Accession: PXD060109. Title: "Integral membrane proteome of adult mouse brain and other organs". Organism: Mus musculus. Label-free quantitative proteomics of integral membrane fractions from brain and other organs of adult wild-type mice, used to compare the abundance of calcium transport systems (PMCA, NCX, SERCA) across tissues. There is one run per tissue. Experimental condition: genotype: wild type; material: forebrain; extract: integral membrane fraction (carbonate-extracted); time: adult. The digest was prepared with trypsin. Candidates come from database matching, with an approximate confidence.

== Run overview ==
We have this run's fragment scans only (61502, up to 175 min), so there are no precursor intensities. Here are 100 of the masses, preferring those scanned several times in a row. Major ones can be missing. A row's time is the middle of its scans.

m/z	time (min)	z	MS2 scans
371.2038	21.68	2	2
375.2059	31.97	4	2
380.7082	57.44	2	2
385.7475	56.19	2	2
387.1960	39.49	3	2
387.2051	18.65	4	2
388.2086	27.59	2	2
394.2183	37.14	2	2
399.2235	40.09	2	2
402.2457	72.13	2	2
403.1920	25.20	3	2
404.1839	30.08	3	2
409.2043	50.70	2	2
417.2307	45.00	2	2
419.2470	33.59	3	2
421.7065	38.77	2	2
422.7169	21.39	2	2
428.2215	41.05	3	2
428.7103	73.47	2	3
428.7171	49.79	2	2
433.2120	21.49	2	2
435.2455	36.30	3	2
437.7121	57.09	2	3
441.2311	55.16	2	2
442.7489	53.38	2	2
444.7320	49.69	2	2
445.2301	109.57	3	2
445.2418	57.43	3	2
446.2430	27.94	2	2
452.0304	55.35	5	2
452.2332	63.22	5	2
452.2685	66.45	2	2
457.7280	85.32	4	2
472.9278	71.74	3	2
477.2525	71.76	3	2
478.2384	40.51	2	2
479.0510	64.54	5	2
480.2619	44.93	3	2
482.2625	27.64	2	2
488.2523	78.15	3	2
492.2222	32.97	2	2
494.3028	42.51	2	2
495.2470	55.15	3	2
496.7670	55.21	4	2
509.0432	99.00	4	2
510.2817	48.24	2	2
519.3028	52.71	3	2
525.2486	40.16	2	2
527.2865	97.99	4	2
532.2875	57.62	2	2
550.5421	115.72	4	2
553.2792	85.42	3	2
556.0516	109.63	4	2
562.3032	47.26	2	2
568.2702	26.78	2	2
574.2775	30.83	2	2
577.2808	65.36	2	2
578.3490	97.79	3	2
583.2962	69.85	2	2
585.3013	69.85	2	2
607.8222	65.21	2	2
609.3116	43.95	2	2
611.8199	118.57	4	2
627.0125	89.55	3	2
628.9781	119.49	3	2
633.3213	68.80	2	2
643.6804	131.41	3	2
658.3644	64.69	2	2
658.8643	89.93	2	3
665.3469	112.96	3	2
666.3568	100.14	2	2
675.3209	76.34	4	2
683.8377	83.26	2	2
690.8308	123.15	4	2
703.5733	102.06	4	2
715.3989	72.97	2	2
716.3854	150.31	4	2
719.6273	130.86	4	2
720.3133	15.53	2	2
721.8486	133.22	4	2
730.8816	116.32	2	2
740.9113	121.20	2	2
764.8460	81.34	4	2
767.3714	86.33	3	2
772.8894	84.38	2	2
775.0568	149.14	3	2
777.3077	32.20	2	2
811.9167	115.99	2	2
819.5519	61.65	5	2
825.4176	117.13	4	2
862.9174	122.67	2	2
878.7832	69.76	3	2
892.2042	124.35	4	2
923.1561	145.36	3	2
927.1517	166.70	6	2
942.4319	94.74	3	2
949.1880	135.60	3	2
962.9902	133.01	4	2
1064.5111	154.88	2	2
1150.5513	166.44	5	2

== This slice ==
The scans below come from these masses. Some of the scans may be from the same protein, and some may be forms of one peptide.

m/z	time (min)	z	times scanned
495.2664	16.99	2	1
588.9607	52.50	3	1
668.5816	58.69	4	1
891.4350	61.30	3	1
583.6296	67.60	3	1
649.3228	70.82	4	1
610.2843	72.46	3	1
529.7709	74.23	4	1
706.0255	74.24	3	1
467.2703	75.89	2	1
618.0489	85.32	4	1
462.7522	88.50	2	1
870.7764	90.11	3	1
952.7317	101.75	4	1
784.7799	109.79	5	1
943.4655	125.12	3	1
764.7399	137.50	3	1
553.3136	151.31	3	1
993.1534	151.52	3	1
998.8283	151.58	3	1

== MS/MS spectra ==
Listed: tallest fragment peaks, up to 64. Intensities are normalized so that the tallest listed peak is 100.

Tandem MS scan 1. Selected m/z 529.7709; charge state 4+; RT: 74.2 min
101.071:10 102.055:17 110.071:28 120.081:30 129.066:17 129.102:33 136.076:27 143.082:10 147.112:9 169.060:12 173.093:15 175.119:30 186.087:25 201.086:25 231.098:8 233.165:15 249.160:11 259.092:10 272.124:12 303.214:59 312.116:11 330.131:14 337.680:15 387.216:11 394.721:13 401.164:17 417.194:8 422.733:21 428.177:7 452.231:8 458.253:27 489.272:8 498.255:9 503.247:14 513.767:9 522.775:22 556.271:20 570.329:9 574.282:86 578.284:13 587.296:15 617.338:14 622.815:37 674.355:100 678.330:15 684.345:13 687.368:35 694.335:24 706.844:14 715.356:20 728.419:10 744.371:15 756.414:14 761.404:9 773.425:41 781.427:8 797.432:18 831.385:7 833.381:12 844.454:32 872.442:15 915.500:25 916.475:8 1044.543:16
Fragment annotation: 101.071 immonium Q, 102.055 immonium E, 143.082 internal AA, 173.093 internal TA, 175.119 y1, 186.087 internal GQ, 201.086 internal AE, 231.098 internal ET, 259.092 internal EE, 272.124 internal EAA, 303.214 y2, 312.116 internal AEE-18, 330.131 internal AEE, 337.680 y6^2, 387.216 y7^2, 401.164 internal AEEA, 422.733 y8^2, 458.253 y9^2, 489.272 y4, 503.247 b5, 513.767 y10-18^2, 522.775 y10^2, 556.271 b6-18, 574.282 b6, 578.284 y11-18^2, 587.296 y11^2, 617.338 y5, 622.815 y12^2, 674.355 y6, 678.330 y13-17^2, 687.368 b7, 706.844 y14-17^2, 715.356 y14^2, 773.425 y7, 844.454 y8, 872.442 b9, 915.500 y9, 1044.543 y10
Peptide: KSGETALGQAEEAAVGQADKR, probability 99%

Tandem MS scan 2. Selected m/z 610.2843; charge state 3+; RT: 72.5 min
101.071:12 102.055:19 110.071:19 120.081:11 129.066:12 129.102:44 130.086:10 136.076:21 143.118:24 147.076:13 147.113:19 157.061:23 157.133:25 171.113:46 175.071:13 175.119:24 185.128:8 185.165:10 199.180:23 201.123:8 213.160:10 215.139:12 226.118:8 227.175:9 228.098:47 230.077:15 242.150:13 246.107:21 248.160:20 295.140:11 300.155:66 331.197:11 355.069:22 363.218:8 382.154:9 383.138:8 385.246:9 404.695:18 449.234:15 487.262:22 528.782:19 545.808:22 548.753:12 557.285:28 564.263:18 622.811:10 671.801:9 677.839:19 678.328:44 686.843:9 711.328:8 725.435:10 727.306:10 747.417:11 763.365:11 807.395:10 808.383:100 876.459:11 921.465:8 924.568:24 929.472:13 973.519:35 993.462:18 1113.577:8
Fragment annotation: 101.071 immonium Q, 102.055 immonium E, 129.102 y1-18, 130.086 y1-17, 147.076 a2, 147.113 y1, 157.061 b2-18, 175.071 b2, 228.098 b3-18, 246.107 b3, 248.160 y2, 487.262 y8^2, 528.782 y9-98^2, 557.285 y10-98^2, 622.811 y11-98^2, 671.801 y11^2, 677.839 b13-98^2, 686.843 y12-98^2, 747.417 y6, 876.459 y7, 973.519 y8, 1113.577 y10-98
Peptide: SSAIQMGT[+79.9663]PELEKETK, probability 98%

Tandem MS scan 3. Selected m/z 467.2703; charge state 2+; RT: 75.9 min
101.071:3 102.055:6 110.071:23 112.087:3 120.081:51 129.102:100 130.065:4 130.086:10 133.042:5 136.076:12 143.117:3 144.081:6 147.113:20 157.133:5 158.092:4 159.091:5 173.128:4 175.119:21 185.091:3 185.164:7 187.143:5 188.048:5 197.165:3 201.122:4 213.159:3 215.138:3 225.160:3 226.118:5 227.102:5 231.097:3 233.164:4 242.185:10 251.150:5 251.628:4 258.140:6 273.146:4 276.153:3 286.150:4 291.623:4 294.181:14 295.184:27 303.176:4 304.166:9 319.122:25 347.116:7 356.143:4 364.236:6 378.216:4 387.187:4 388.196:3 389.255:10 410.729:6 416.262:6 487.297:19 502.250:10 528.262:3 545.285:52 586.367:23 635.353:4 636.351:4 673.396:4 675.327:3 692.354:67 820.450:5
Fragment annotation: 112.087 immonium R-17, 120.081 immonium F, 133.042 immonium C(cam), 158.092 y1-17, 175.119 y1, 225.160 b2-17, 242.185 b2, 273.146 y4^2, 389.255 b3, 410.729 y6^2, 528.262 y4-17, 545.285 y4, 675.327 y5-17, 692.354 y5, 820.450 y6
Peptide: LKFPC[+57.0215]LR, probability 98%

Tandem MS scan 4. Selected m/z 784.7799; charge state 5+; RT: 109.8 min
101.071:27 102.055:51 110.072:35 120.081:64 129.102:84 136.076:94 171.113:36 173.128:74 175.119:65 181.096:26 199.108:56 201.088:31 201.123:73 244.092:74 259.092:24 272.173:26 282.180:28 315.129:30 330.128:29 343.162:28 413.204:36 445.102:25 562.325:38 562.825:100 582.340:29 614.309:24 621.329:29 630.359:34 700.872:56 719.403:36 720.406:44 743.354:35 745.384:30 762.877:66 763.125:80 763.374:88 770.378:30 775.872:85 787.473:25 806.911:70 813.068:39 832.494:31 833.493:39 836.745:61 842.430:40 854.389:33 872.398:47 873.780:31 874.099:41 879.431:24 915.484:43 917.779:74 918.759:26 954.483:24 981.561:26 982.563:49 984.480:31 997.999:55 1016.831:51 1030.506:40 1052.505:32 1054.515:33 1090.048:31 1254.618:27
Fragment annotation: 101.071 immonium Q, 102.055 immonium E, 110.072 immonium H, 171.113 internal GI, 173.128 a2, 175.119 y1, 181.096 internal PT-18, 199.108 internal PT, 201.088 internal AE, 201.123 b2, 244.092 internal DQ, 259.092 internal EE, 272.173 y2, 282.180 b3-18, 315.129 internal DQA, 330.128 internal AEE, 343.162 internal VDQ, 413.204 internal PTVD, 614.309 b6, 630.359 y5, 700.872 y12^2, 743.354 b7, 745.384 y6, 806.911 y14^2, 813.068 y22^3, 836.745 y23^3, 842.430 y15^2, 854.389 b8-18, 872.398 b8, 879.431 y24^3, 915.484 y8, 917.779 y25^3, 954.483 y17^2, 984.480 y27^3, 997.999 y18^2, 1016.831 y28^3, 1030.506 y9, 1052.505 b10-18, 1054.515 y19^2, 1090.048 y20^2, 1254.618 y23^2
Peptide: VTVDQAEEPTVDQAEEAISSHAPDLKEN[+0.9840]GIDTEKPR, probability 98%

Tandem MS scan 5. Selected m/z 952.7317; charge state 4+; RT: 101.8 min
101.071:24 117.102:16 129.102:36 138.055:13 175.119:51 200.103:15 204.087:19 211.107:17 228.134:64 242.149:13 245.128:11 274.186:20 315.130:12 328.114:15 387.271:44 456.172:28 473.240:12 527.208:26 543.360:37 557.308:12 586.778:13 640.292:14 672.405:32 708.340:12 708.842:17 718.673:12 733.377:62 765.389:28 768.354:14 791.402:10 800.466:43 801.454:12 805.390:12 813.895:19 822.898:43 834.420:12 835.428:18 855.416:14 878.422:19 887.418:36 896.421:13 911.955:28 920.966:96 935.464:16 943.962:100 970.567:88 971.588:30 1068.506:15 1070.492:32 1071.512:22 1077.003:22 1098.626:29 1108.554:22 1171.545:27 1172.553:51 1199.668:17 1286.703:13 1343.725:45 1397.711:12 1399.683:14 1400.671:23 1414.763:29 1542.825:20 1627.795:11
Fragment annotation: 101.071 immonium Q, 175.119 y1, 200.103 internal AQ, 211.107 b2-17, 228.134 b2, 242.149 internal IQ, 274.186 y2, 315.130 internal QGE, 328.114 internal PDD, 387.271 y3, 456.172 internal QPDD, 527.208 internal PDDQA, 543.360 y5, 640.292 internal PDDQAI, 672.405 y6, 800.466 y7, 805.390 b15-17^2, 813.895 b15^2, 970.567 y9, 1070.492 b10, 1077.003 b20^2, 1098.626 y10, 1108.554 y31^3, 1199.668 y11, 1286.703 y12, 1343.725 y13, 1414.763 y14, 1542.825 y15
Peptide: VQGEADDLEIKAQTQPDDQAIQAGSTQGLQEGVLVR, probability 99%

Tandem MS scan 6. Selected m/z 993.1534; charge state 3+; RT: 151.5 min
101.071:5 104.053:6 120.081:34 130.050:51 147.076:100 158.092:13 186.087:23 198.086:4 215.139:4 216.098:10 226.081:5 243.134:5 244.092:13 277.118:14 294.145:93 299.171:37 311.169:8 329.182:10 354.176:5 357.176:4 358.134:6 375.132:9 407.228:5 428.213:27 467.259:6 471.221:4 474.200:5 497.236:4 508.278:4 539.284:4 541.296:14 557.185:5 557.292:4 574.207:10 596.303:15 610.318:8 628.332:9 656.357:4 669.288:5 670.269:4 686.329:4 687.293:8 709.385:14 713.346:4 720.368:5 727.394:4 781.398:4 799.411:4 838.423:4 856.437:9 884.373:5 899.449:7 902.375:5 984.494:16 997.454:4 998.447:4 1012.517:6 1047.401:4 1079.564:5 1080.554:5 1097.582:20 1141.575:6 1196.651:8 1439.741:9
Fragment annotation: 101.071 immonium Q, 104.053 immonium M, 120.081 immonium F, 130.050 y1-17, 147.076 y1, 158.092 a2, 186.087 b2, 198.086 internal NT-18, 215.139 internal TL, 216.098 internal NT, 226.081 internal NE-18, 243.134 internal IE, 244.092 internal NE, 277.118 y2-17, 294.145 y2, 299.171 b3, 311.169 internal INT-18, 329.182 internal INT, 357.176 internal VEQ, 358.134 internal DNQ, 375.132 internal NEM, 407.228 y3, 428.213 b4, 471.221 internal DNQI, 474.200 internal VNEM, 508.278 y4, 541.296 b5, 610.318 b6-18, 628.332 b6, 709.385 b7-18, 727.394 b7, 838.423 b8-18, 856.437 b8, 984.494 b9, 1079.564 b10-18, 1080.554 b10-17, 1097.582 b10, 1196.651 b11, 1439.741 b13
Peptide: NAIELSVEQLVNEMVSEDNQINTLFQ, probability 99%

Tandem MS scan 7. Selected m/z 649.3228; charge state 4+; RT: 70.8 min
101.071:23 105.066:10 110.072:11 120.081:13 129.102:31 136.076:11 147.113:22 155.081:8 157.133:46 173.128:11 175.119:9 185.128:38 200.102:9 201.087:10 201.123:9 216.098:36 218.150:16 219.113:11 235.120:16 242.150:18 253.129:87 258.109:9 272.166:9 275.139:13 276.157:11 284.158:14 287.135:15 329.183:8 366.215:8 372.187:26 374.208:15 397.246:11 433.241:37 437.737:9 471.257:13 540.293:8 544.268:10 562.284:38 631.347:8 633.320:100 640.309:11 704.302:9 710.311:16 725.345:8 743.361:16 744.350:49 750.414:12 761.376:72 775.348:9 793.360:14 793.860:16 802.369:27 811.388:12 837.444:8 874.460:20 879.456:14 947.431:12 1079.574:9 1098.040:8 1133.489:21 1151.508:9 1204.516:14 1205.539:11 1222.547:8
Fragment annotation: 101.071 immonium Q, 110.072 immonium H, 129.102 y1-18, 147.113 y1, 157.133 a2, 185.128 b2, 200.102 internal QA, 201.087 internal EA, 201.123 y2-17, 216.098 internal SQ, 218.150 y2, 235.120 internal HP, 242.150 internal IQ, 258.109 internal AGE, 287.135 internal SQA, 329.183 y3-17, 372.187 y7-18^2, 433.241 y4, 437.737 y8^2, 471.257 b5, 544.268 y5-18, 562.284 y5, 633.320 y6, 725.345 b15^2, 743.361 y7-18, 744.350 y7-17, 761.376 y7, 802.369 b17-18^2, 811.388 b17^2, 874.460 y8, 1098.040 y22^2
Peptide: ALSQAGEATAGHPEEATVIQAESQAK, probability 90%

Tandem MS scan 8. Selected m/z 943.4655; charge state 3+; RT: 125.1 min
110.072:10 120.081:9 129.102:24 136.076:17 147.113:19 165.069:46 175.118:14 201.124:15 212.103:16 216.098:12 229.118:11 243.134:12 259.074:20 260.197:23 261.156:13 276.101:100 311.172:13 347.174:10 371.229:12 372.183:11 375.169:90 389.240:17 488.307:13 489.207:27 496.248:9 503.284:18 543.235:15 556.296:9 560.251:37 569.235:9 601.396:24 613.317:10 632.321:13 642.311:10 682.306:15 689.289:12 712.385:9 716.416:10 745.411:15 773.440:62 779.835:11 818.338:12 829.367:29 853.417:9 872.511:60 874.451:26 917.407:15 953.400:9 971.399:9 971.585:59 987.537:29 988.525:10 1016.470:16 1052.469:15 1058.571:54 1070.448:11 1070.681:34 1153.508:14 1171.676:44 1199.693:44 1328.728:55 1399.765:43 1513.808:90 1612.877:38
Fragment annotation: 110.072 immonium H, 129.102 y1-18, 147.113 y1, 216.098 b2, 261.156 y2, 372.183 y3-18, 503.284 y4, 569.235 b5, 632.321 y5, 745.411 y6, 779.835 b15^2, 829.367 b16^2, 874.451 y7, 953.400 b9-18, 971.399 b9, 987.537 y8, 1052.469 b10-18, 1058.571 y9, 1153.508 b11-18, 1513.808 y13
Peptide: SQESHISN[+0.9840]SVTSGENVIAIELELENK, probability 95%

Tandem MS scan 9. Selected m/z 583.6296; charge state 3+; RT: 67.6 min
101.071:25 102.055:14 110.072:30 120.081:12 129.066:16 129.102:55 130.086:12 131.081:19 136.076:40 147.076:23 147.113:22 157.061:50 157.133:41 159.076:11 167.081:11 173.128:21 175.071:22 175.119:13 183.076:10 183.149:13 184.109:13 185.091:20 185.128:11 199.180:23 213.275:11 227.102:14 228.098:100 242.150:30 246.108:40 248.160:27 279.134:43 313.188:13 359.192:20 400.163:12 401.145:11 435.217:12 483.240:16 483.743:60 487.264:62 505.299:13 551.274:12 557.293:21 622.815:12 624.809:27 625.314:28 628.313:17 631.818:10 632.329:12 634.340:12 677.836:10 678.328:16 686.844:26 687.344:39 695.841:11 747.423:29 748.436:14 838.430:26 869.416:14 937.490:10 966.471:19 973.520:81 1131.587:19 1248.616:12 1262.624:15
Compared with scan 2, this peptide measures about 79.96 Da lighter. Shared peaks include scan 2's b2, b3, y1, y2, y6, y8 and y8^2. Moved by the same mass, divided by the ion's charge: scan 2's y11^2 to 631.818.
Fragment annotation: 101.071 immonium Q, 102.055 immonium E, 129.102 y1-18, 130.086 y1-17, 131.081 internal SA-28, 147.076 a2, 147.113 y1, 157.061 b2-18, 157.133 internal AI-28, 159.076 internal SA, 175.071 b2, 185.128 internal AI, 227.102 internal PE, 228.098 b3-18, 242.150 internal IQ, 246.108 b3, 248.160 y2, 313.188 internal AIQ, 359.192 b4, 487.264 y8^2, 505.299 y4, 557.293 y10-18^2, 622.815 y11-18^2, 631.818 y11^2, 634.340 y5, 677.836 b13-18^2, 678.328 b13-17^2, 686.844 b13^2, 687.344 b13^2 M+1, 695.841 y12^2, 747.423 y6, 973.520 y8, 1131.587 y10, 1262.624 y11
Peptide: SSAIQMGTPELEKETK, probability 99%

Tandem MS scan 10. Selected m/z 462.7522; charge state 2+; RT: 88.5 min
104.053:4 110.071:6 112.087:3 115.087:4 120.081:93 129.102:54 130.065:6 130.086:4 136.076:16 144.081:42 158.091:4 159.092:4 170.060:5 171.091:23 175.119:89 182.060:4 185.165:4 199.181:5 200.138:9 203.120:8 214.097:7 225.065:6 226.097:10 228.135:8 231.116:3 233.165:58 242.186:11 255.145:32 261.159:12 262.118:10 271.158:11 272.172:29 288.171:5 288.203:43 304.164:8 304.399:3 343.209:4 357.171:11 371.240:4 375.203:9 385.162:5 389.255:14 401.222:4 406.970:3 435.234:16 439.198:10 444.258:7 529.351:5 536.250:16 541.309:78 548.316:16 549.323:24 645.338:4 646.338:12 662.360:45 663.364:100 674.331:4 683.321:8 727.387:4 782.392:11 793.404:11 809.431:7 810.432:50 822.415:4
Against scan 3, the neutral mass is about 9.04 Da lighter. Recurring here: that scan's b2, b3 and y1. Shifted by that mass: scan 3's y4 to 536.250, y5 to 683.321.
Fragment annotation: 112.087 immonium R-17, 120.081 immonium F, 158.091 y1-17, 175.119 y1, 242.186 b2, 288.203 y2, 371.240 b3-18, 389.255 b3, 439.198 y3, 536.250 y4, 683.321 y5
Peptide: LKFPC[+47.9847]LR, probability 90%

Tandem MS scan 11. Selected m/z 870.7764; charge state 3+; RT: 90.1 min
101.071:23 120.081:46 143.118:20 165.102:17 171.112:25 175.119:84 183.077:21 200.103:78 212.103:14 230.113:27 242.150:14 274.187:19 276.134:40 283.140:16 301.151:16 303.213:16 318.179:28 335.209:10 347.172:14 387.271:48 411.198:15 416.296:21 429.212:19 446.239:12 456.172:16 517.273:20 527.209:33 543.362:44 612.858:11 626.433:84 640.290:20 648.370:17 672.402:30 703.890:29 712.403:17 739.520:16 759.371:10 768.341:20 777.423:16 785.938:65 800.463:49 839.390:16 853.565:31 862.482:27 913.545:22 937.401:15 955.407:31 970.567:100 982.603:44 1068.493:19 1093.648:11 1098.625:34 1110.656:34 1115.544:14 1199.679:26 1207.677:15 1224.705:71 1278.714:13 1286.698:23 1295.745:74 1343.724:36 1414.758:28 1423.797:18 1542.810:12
Relative to scan 5, the neutral mass is about 1197.59 Da lighter. Shared peaks include that scan's y7, y9, y10, y11, y12, y13, y14 and y15.
Fragment annotation: 101.071 immonium Q, 175.119 y1, 183.077 b2-17, 200.103 b2, 212.103 internal QT-18, 230.113 internal QT, 242.150 internal IQ, 274.187 y2, 283.140 b3-18, 301.151 b3, 387.271 y3, 411.198 b4-18, 429.212 b4, 456.172 internal QPDD, 527.209 internal PDDQA, 543.362 y5, 640.290 internal PDDQAI, 672.402 y6, 800.463 y7, 913.545 y8, 937.401 b9-18, 955.407 b9, 970.567 y9, 1068.493 b10, 1098.625 y10, 1199.679 y11, 1286.698 y12, 1343.724 y13, 1414.758 y14, 1542.810 y15
Peptide: AQTQPDDQAIQAGSTQGLQEGVLVR, probability 99%
Another precursor seems to contribute: AVFQANQENLPILKR (2+, m/z 870.99): 171.112 b2, 303.213 y2, 318.179 b3, 416.296 y3, 446.239 b4, 517.273 b5, 626.433 y5, 739.520 y6, 853.565 y7, 982.603 y8, 1110.656 y9, 1115.544 b10, 1224.705 y10, 1295.745 y11, 1423.797 y12

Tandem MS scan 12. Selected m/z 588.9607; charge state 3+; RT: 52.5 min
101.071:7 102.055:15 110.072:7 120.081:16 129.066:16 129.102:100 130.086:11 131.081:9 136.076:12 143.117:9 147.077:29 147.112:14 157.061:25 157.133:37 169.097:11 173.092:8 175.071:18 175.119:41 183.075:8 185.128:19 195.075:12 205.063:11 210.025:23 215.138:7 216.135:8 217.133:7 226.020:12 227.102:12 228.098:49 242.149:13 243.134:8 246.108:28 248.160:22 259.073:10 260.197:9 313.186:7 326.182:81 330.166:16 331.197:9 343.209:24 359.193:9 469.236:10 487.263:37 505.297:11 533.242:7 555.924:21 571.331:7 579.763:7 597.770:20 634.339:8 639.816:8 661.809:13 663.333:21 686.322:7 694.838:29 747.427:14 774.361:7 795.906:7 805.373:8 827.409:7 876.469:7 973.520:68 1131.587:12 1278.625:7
Against scan 9, the neutral mass is about 15.99 Da heavier. The peaks in common include scan 9's y1, y2, y4, y5, y6, y8, y8^2 and y10. Moved by the same mass, divided by the ion's charge: scan 9's b13^2 to 694.838, y11 to 1278.625, y11^2 to 639.816.
Fragment annotation: 101.071 immonium Q, 102.055 immonium E, 129.102 y1-18, 130.086 y1-17, 147.077 a2, 147.112 y1, 157.061 b2-18, 175.071 b2, 228.098 b3-18, 246.108 b3, 248.160 y2, 313.186 internal AIQ, 331.197 a4, 359.193 b4, 469.236 b5-18, 487.263 y8^2, 505.297 y4, 634.339 y5, 639.816 y11^2, 686.322 b13-17^2, 694.838 b13^2, 747.427 y6, 795.906 y14^2, 876.469 y7, 973.520 y8, 1131.587 y10, 1278.625 y11
Peptide: SSAIQM[+15.9949]GTPELEKETK, probability 99%

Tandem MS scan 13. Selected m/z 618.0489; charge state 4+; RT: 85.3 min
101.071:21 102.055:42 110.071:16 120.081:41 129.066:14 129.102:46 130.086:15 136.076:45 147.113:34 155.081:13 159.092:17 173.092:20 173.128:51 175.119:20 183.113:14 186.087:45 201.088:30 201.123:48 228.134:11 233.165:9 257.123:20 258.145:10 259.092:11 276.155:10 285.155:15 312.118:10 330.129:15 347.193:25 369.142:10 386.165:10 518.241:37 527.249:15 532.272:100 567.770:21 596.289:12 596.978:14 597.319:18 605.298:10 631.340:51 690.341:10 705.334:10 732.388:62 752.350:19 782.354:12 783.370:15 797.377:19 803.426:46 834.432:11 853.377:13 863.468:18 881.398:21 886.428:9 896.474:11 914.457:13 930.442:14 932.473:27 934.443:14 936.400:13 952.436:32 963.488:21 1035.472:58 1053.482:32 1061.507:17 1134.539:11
Fragment annotation: 101.071 immonium Q, 102.055 immonium E, 110.071 immonium H, 129.102 y1-18, 130.086 y1-17, 147.113 y1, 155.081 internal AT-18, 173.092 internal AT, 173.128 a2, 183.113 b2-18, 186.087 internal GQ, 201.088 internal AE, 201.123 b2, 257.123 internal GQA, 258.145 y2-18, 259.092 internal EE, 276.155 y2, 285.155 internal VGQ, 312.118 internal AEE-18, 330.129 internal AEE, 347.193 y3, 386.165 internal GQAE, 518.241 b10-18^2, 527.249 b10^2, 532.272 y5, 567.770 b11-18^2, 596.289 b12-18^2, 631.340 y6, 732.388 y7, 752.350 b7, 803.426 y8, 881.398 b8, 914.457 y9-18, 932.473 y9, 952.436 b9, 1035.472 b10-18, 1053.482 b10, 1061.507 y10, 1134.539 b11-18
Peptide: VTVDHAEEATVGQAEEATVGQAEK, probability 99%

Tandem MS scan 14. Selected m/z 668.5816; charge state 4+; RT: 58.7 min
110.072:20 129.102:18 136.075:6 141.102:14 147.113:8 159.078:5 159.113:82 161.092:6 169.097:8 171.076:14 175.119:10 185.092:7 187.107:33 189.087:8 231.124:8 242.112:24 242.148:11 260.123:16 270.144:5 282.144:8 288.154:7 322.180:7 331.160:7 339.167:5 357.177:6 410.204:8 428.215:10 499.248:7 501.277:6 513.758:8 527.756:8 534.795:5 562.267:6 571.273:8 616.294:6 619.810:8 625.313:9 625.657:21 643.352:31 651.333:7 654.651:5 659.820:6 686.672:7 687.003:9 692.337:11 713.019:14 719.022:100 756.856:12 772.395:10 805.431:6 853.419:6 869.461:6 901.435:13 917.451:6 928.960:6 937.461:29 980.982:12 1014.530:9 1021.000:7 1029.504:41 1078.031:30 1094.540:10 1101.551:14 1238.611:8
Fragment annotation: 110.072 immonium H, 159.078 internal SA, 159.113 a2, 161.092 internal TS-28, 169.097 b2-18, 171.076 internal TS-18, 175.119 y1, 185.092 internal PS, 187.107 b2, 189.087 internal TS, 242.112 internal TSA-18, 260.123 internal TSA, 270.144 b3-18, 282.144 internal PPS, 288.154 b3, 322.180 y6^2, 331.160 internal TSAA, 357.177 b4-18, 428.215 b5-18, 499.248 b6-18, 619.810 y11^2, 625.313 y17^3, 643.352 y6, 686.672 y19^3, 687.003 y19^3 M+1, 719.022 y20^3, 772.395 y7, 853.419 y15^2, 901.435 y8, 937.461 y17^2, 980.982 y18^2, 1014.530 y9, 1029.504 y19^2, 1078.031 y20^2, 1101.551 y10, 1238.611 y11
Peptide: SVTSAAPPSPATTHQHSLEEPSNGIR, probability 99%

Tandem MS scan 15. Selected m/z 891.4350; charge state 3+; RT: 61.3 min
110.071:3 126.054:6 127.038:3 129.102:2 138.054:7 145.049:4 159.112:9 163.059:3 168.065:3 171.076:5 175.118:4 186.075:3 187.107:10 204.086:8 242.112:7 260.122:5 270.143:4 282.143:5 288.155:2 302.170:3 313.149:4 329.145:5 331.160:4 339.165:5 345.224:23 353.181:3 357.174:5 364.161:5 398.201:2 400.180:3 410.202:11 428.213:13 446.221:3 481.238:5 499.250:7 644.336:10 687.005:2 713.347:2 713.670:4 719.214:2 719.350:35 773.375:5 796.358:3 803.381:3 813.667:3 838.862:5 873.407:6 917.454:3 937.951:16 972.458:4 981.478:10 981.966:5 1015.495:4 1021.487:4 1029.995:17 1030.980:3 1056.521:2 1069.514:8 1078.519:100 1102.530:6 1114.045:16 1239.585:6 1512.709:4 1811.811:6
Compared with scan 14, this peptide measures about 0.99 Da heavier. Recurring here: scan 14's b2, b3 and y1. Shifted by that mass: scan 14's y6 to 644.336, y7 to 773.375, y9 to 1015.495, y10 to 1102.530, y11 to 1239.585.
Fragment annotation: 110.071 immonium H, 159.112 a2, 175.118 y1, 187.107 b2, 242.112 internal TSA-18, 260.122 internal TSA, 270.143 b3-18, 282.143 internal PPS, 288.155 b3, 331.160 internal TSAA, 345.224 y3, 353.181 internal APPS, 357.174 b4-18, 428.213 b5-18, 446.221 b5, 499.250 b6-18, 644.336 y6, 773.375 y7, 803.381 y14^2, 937.951 y17^2, 972.458 y18-18^2, 981.478 y18^2, 1015.495 y9, 1021.487 y19-17^2, 1029.995 y19^2, 1069.514 y20-18^2, 1078.519 y20^2, 1102.530 y10, 1114.045 y21^2, 1239.585 y11
Peptide: SVTSAAPPSPATTHQHSLEEPSN[+0.9840]GIR, probability 98%

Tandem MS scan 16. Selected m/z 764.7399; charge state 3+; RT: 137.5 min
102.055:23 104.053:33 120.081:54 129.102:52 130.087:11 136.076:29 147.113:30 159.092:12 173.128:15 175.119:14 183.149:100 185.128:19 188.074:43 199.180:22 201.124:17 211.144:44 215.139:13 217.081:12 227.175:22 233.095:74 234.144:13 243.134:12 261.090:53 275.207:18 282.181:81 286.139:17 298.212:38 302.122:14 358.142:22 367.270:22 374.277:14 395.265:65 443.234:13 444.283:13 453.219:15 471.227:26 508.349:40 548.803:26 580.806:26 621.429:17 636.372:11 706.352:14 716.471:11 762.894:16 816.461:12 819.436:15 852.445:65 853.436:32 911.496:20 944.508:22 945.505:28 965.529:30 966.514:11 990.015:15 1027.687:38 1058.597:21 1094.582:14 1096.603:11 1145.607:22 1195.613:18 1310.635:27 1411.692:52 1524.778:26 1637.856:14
Fragment annotation: 102.055 immonium E, 104.053 immonium M, 120.081 immonium F, 129.102 y1-18, 130.087 y1-17, 147.113 y1, 233.095 a2, 261.090 b2, 275.207 y2, 282.181 internal PIA, 298.212 internal IAI, 358.142 b3, 374.277 y3, 395.265 internal PIAI, 443.234 a4, 453.219 b4-18, 471.227 b4, 508.349 internal PIAII, 621.429 internal PIAIII, 636.372 y5, 706.352 y12^2, 762.894 y13^2, 819.436 y14^2, 852.445 y7, 911.496 y16^2, 965.529 y8, 1094.582 y9, 1195.613 y10, 1310.635 y11, 1411.692 y12, 1524.778 y13, 1637.856 y14
Peptide: MEPIAIIITDTEISEFDVKK, probability 99%

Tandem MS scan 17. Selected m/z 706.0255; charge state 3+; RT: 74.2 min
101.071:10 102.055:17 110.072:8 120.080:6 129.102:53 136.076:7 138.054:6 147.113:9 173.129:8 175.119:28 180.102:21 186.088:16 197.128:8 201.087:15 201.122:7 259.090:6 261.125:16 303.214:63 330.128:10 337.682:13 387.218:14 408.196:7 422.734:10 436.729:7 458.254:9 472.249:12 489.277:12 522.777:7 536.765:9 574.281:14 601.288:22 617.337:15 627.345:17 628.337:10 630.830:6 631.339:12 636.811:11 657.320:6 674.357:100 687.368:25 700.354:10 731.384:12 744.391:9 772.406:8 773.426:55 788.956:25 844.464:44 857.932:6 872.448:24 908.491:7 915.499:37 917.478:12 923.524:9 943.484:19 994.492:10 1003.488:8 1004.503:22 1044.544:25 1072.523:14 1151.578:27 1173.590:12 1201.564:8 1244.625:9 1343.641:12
The same neutral mass as scan 1, at another charge and at about the same time. Shared peaks include that scan's y7, y7^2, y8, y8^2, y9, y9^2, y10 and y10^2.
Fragment annotation: 101.071 immonium Q, 102.055 immonium E, 175.119 y1, 186.088 internal GQ, 201.087 internal AE, 259.090 internal EE, 303.214 y2, 330.128 internal AEE, 337.682 y6^2, 387.218 y7^2, 422.734 y8^2, 436.729 b9^2, 458.254 y9^2, 472.249 b10^2, 489.277 y4, 522.777 y10^2, 536.765 b11^2, 574.281 b6, 601.288 b12^2, 617.337 y5, 636.811 b13^2, 674.357 y6, 687.368 b7, 700.354 parent-17^3, 744.391 b8, 773.426 y7, 844.464 y8, 857.932 y17^2, 872.448 b9, 915.499 y9, 943.484 b10, 994.492 y20^2, 1044.544 y10, 1072.523 b11, 1173.590 y11, 1201.564 b12, 1244.625 y12, 1343.641 b14
Peptide: KSGETALGQAEEAAVGQADKR, probability 99%

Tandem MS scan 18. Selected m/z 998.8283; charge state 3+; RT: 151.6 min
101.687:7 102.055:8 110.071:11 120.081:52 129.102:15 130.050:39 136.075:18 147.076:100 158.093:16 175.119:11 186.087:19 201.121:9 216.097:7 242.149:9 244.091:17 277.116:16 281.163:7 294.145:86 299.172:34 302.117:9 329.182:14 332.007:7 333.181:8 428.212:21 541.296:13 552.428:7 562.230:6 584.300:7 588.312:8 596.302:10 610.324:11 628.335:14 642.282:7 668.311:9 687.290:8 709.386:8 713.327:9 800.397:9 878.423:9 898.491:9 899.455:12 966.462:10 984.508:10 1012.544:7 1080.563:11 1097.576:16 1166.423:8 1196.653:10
Fragment annotation: 102.055 immonium E, 120.081 immonium F, 130.050 y1-17, 147.076 y1, 158.093 a2, 186.087 b2, 201.121 internal LS, 216.097 internal NT, 242.149 internal QL, 244.091 internal NE, 277.116 y2-17, 281.163 b3-18, 294.145 y2, 299.172 b3, 329.182 internal INT, 428.212 b4, 541.296 b5, 610.324 b6-18, 628.335 b6, 709.386 b7-18, 984.508 b9, 1080.563 b10-17, 1097.576 b10, 1196.653 b11
Peptide: NAIELSVEQLVNEM[+15.9949]VSEDNQINTLFQ picked at isotope +1, probability 75%; NAIELSVEQLVNEM[+15.9949]VSEDNQIN[+0.9840]TLFQ, probability 5%
Deamidation and a 13C precursor both add about 1 Da.

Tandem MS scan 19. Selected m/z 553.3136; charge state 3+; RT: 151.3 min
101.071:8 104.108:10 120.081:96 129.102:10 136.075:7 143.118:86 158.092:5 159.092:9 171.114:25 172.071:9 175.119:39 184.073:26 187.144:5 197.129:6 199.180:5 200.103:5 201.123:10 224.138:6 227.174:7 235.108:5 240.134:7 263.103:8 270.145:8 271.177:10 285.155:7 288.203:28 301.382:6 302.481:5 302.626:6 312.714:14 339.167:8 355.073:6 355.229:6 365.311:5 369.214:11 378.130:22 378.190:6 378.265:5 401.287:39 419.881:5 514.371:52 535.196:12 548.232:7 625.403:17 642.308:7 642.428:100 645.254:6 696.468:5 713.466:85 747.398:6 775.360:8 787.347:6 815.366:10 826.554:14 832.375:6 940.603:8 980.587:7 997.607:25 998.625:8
Fragment annotation: 101.071 immonium Q, 120.081 immonium F, 143.118 a2, 158.092 y1-17, 171.114 b2, 172.071 internal GN, 175.119 y1, 199.180 internal LL-28, 200.103 internal AQ, 227.174 internal LL, 235.108 internal FD-28, 263.103 internal FD, 271.177 y2-17, 285.155 internal LGN, 288.203 y2, 378.130 internal FDD, 401.287 y3, 514.371 y4, 548.232 b5, 625.403 y5-17, 642.428 y5, 713.466 y6, 815.366 b8-17, 826.554 y7, 832.375 b8, 940.603 y8, 980.587 y9-17, 997.607 y9
Peptide: GLFDDLGNLAQLLLR, probability 99%

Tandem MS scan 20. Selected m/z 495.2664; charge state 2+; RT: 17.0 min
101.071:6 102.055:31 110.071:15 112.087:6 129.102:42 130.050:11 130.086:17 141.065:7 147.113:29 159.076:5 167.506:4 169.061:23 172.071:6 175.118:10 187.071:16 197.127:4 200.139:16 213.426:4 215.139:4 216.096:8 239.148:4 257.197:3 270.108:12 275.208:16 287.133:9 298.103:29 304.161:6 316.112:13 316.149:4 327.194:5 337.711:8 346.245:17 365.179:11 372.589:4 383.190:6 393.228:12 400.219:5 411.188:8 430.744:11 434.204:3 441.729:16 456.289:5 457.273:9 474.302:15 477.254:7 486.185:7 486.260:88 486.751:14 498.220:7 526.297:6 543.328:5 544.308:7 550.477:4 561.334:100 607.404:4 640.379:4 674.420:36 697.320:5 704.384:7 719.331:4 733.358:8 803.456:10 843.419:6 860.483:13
Fragment annotation: 101.071 immonium Q, 102.055 a1, 129.102 y1-18, 130.086 y1-17, 147.113 y1, 159.076 a2, 169.061 b2-18, 187.071 b2, 200.139 internal AK, 216.096 internal SQ, 257.197 y2-18, 275.208 y2, 287.133 internal SQA, 298.103 b3-18, 316.112 b3, 337.711 y6^2, 346.245 y3, 393.228 y7-18^2, 400.219 internal LSQA, 411.188 b4-18, 430.744 y8^2, 456.289 y4-18, 457.273 y4-17, 474.302 y4, 486.260 parent-18^2, 486.751 parent-17^2, 498.220 b5-18, 543.328 y5-18, 544.308 y5-17, 561.334 y5, 674.420 y6, 697.320 b7-18, 803.456 y7, 843.419 b8, 860.483 y8
Peptide: EGELSQAKK, probability 99%

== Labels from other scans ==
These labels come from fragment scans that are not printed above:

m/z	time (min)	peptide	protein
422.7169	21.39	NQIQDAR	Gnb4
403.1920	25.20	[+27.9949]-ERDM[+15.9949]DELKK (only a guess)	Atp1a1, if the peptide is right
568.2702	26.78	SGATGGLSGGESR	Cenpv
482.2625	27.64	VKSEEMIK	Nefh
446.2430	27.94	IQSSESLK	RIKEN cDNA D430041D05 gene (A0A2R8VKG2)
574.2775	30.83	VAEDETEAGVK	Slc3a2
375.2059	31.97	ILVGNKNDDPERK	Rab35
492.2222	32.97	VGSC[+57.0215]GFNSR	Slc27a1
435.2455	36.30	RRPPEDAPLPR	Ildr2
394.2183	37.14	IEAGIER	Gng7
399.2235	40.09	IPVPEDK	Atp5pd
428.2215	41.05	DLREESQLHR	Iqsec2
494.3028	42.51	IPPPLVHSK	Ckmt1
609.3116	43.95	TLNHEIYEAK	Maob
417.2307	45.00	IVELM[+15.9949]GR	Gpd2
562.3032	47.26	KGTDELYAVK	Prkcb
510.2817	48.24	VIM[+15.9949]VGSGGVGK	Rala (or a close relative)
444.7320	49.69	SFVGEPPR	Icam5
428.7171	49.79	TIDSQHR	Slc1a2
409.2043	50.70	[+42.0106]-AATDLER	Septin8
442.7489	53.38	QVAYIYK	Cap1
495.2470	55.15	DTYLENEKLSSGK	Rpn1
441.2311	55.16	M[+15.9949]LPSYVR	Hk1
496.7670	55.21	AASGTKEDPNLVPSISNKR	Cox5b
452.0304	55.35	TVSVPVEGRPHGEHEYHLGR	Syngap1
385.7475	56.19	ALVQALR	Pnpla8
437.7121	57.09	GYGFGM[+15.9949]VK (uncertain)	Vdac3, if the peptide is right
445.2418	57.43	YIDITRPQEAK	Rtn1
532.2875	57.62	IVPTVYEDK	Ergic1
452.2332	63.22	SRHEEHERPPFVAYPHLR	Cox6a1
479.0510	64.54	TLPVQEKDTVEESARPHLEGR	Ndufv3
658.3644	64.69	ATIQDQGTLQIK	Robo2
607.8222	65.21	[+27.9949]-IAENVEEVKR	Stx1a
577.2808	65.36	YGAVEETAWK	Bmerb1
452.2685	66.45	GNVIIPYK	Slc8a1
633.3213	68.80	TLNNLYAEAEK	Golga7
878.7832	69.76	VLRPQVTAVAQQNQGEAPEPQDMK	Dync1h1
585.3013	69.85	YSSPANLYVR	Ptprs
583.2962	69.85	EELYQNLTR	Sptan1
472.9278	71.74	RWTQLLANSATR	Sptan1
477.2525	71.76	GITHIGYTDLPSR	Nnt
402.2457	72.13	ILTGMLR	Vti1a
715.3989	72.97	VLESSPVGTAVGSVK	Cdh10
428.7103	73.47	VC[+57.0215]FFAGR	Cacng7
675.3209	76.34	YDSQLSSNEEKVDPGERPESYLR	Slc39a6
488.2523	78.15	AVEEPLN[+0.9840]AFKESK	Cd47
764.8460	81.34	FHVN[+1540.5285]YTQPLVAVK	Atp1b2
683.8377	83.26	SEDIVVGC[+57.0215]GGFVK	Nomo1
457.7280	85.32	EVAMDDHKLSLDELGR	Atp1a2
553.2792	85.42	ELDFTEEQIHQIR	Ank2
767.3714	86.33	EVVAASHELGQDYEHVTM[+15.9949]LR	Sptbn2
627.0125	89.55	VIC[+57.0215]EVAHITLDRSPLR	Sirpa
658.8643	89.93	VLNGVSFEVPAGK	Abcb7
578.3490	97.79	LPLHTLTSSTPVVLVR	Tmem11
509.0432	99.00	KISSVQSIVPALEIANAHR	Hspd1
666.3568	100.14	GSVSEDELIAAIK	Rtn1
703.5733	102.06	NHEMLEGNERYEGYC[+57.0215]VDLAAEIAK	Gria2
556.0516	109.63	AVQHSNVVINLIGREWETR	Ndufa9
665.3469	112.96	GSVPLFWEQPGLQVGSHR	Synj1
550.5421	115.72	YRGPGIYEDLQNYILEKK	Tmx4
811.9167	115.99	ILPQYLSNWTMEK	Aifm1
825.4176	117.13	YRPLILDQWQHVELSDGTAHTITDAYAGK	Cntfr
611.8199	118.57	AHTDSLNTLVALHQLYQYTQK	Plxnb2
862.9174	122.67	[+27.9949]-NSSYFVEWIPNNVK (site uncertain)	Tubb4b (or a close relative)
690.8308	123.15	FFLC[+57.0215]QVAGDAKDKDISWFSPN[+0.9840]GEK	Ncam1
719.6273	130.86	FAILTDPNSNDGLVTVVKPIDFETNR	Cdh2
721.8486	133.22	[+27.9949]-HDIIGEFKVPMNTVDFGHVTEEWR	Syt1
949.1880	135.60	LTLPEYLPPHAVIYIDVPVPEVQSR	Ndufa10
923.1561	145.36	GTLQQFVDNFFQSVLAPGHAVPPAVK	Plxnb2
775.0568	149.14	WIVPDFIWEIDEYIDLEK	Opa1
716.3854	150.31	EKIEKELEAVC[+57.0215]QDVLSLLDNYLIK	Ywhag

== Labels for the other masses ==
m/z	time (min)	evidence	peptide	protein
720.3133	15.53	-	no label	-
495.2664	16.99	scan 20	EGELSQAKK	Akap5
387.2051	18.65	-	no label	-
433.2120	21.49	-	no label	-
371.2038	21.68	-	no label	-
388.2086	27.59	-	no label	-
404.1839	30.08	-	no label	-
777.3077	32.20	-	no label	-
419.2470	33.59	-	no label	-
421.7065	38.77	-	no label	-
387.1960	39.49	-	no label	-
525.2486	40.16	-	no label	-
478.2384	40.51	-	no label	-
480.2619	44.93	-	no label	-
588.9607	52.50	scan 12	SSAIQM[+15.9949]GTPELEKETK	Akap5
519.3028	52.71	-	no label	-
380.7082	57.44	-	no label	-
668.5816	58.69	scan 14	SVTSAAPPSPATTHQHSLEEPSNGIR	Akap5
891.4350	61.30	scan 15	SVTSAAPPSPATTHQHSLEEPSN[+0.9840]GIR	Akap5
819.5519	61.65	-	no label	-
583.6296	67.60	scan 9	SSAIQMGTPELEKETK	Akap5
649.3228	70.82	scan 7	ALSQAGEATAGHPEEATVIQAESQAK	Akap5
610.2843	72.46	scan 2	SSAIQMGT[+79.9663]PELEKETK	Akap5
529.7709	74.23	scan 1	KSGETALGQAEEAAVGQADKR	Akap5
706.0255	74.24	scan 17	KSGETALGQAEEAAVGQADKR	Akap5
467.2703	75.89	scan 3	LKFPC[+57.0215]LR	Akap5
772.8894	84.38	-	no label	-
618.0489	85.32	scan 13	VTVDHAEEATVGQAEEATVGQAEK	Akap5
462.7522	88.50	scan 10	LKFPC[+47.9847]LR	Akap5
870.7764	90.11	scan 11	AQTQPDDQAIQAGSTQGLQEGVLVR	Akap5
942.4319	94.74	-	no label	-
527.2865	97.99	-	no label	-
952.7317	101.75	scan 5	VQGEADDLEIKAQTQPDDQAIQAGSTQGLQEGVLVR	Akap5
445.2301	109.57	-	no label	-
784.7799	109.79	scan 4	VTVDQAEEPTVDQAEEAISSHAPDLKEN[+0.9840]GIDTEKPR	Akap5
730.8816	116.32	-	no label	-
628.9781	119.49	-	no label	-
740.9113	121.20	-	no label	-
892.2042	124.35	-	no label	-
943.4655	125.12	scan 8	SQESHISN[+0.9840]SVTSGENVIAIELELENK	Akap5
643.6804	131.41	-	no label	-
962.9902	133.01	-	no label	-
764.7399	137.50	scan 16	MEPIAIIITDTEISEFDVKK	Akap5
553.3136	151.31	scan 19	GLFDDLGNLAQLLLR	Flrt1
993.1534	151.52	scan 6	NAIELSVEQLVNEMVSEDNQINTLFQ	Akap5
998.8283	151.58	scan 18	NAIELSVEQLVNEM[+15.9949]VSEDNQINTLFQ picked at isotope +1 (uncertain)	Akap5, if the peptide is right
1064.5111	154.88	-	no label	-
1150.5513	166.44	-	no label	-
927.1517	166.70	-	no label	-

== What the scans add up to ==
- Scans 1, 2, 3, 4, 5, 6, 7, 8, 9, 10, 11, 12, 13, 14, 15, 16, 17 and 20: 13 peptides of A-kinase anchor protein 5 (Akap5, D3YVF0). These scans cover residues 119-125, 147-182, 187-228, 254-279, 298-344, 369-377, 539-562, 611-646, 653-672 and 720-745 of its 745 residues. Scan 18 may belong here too.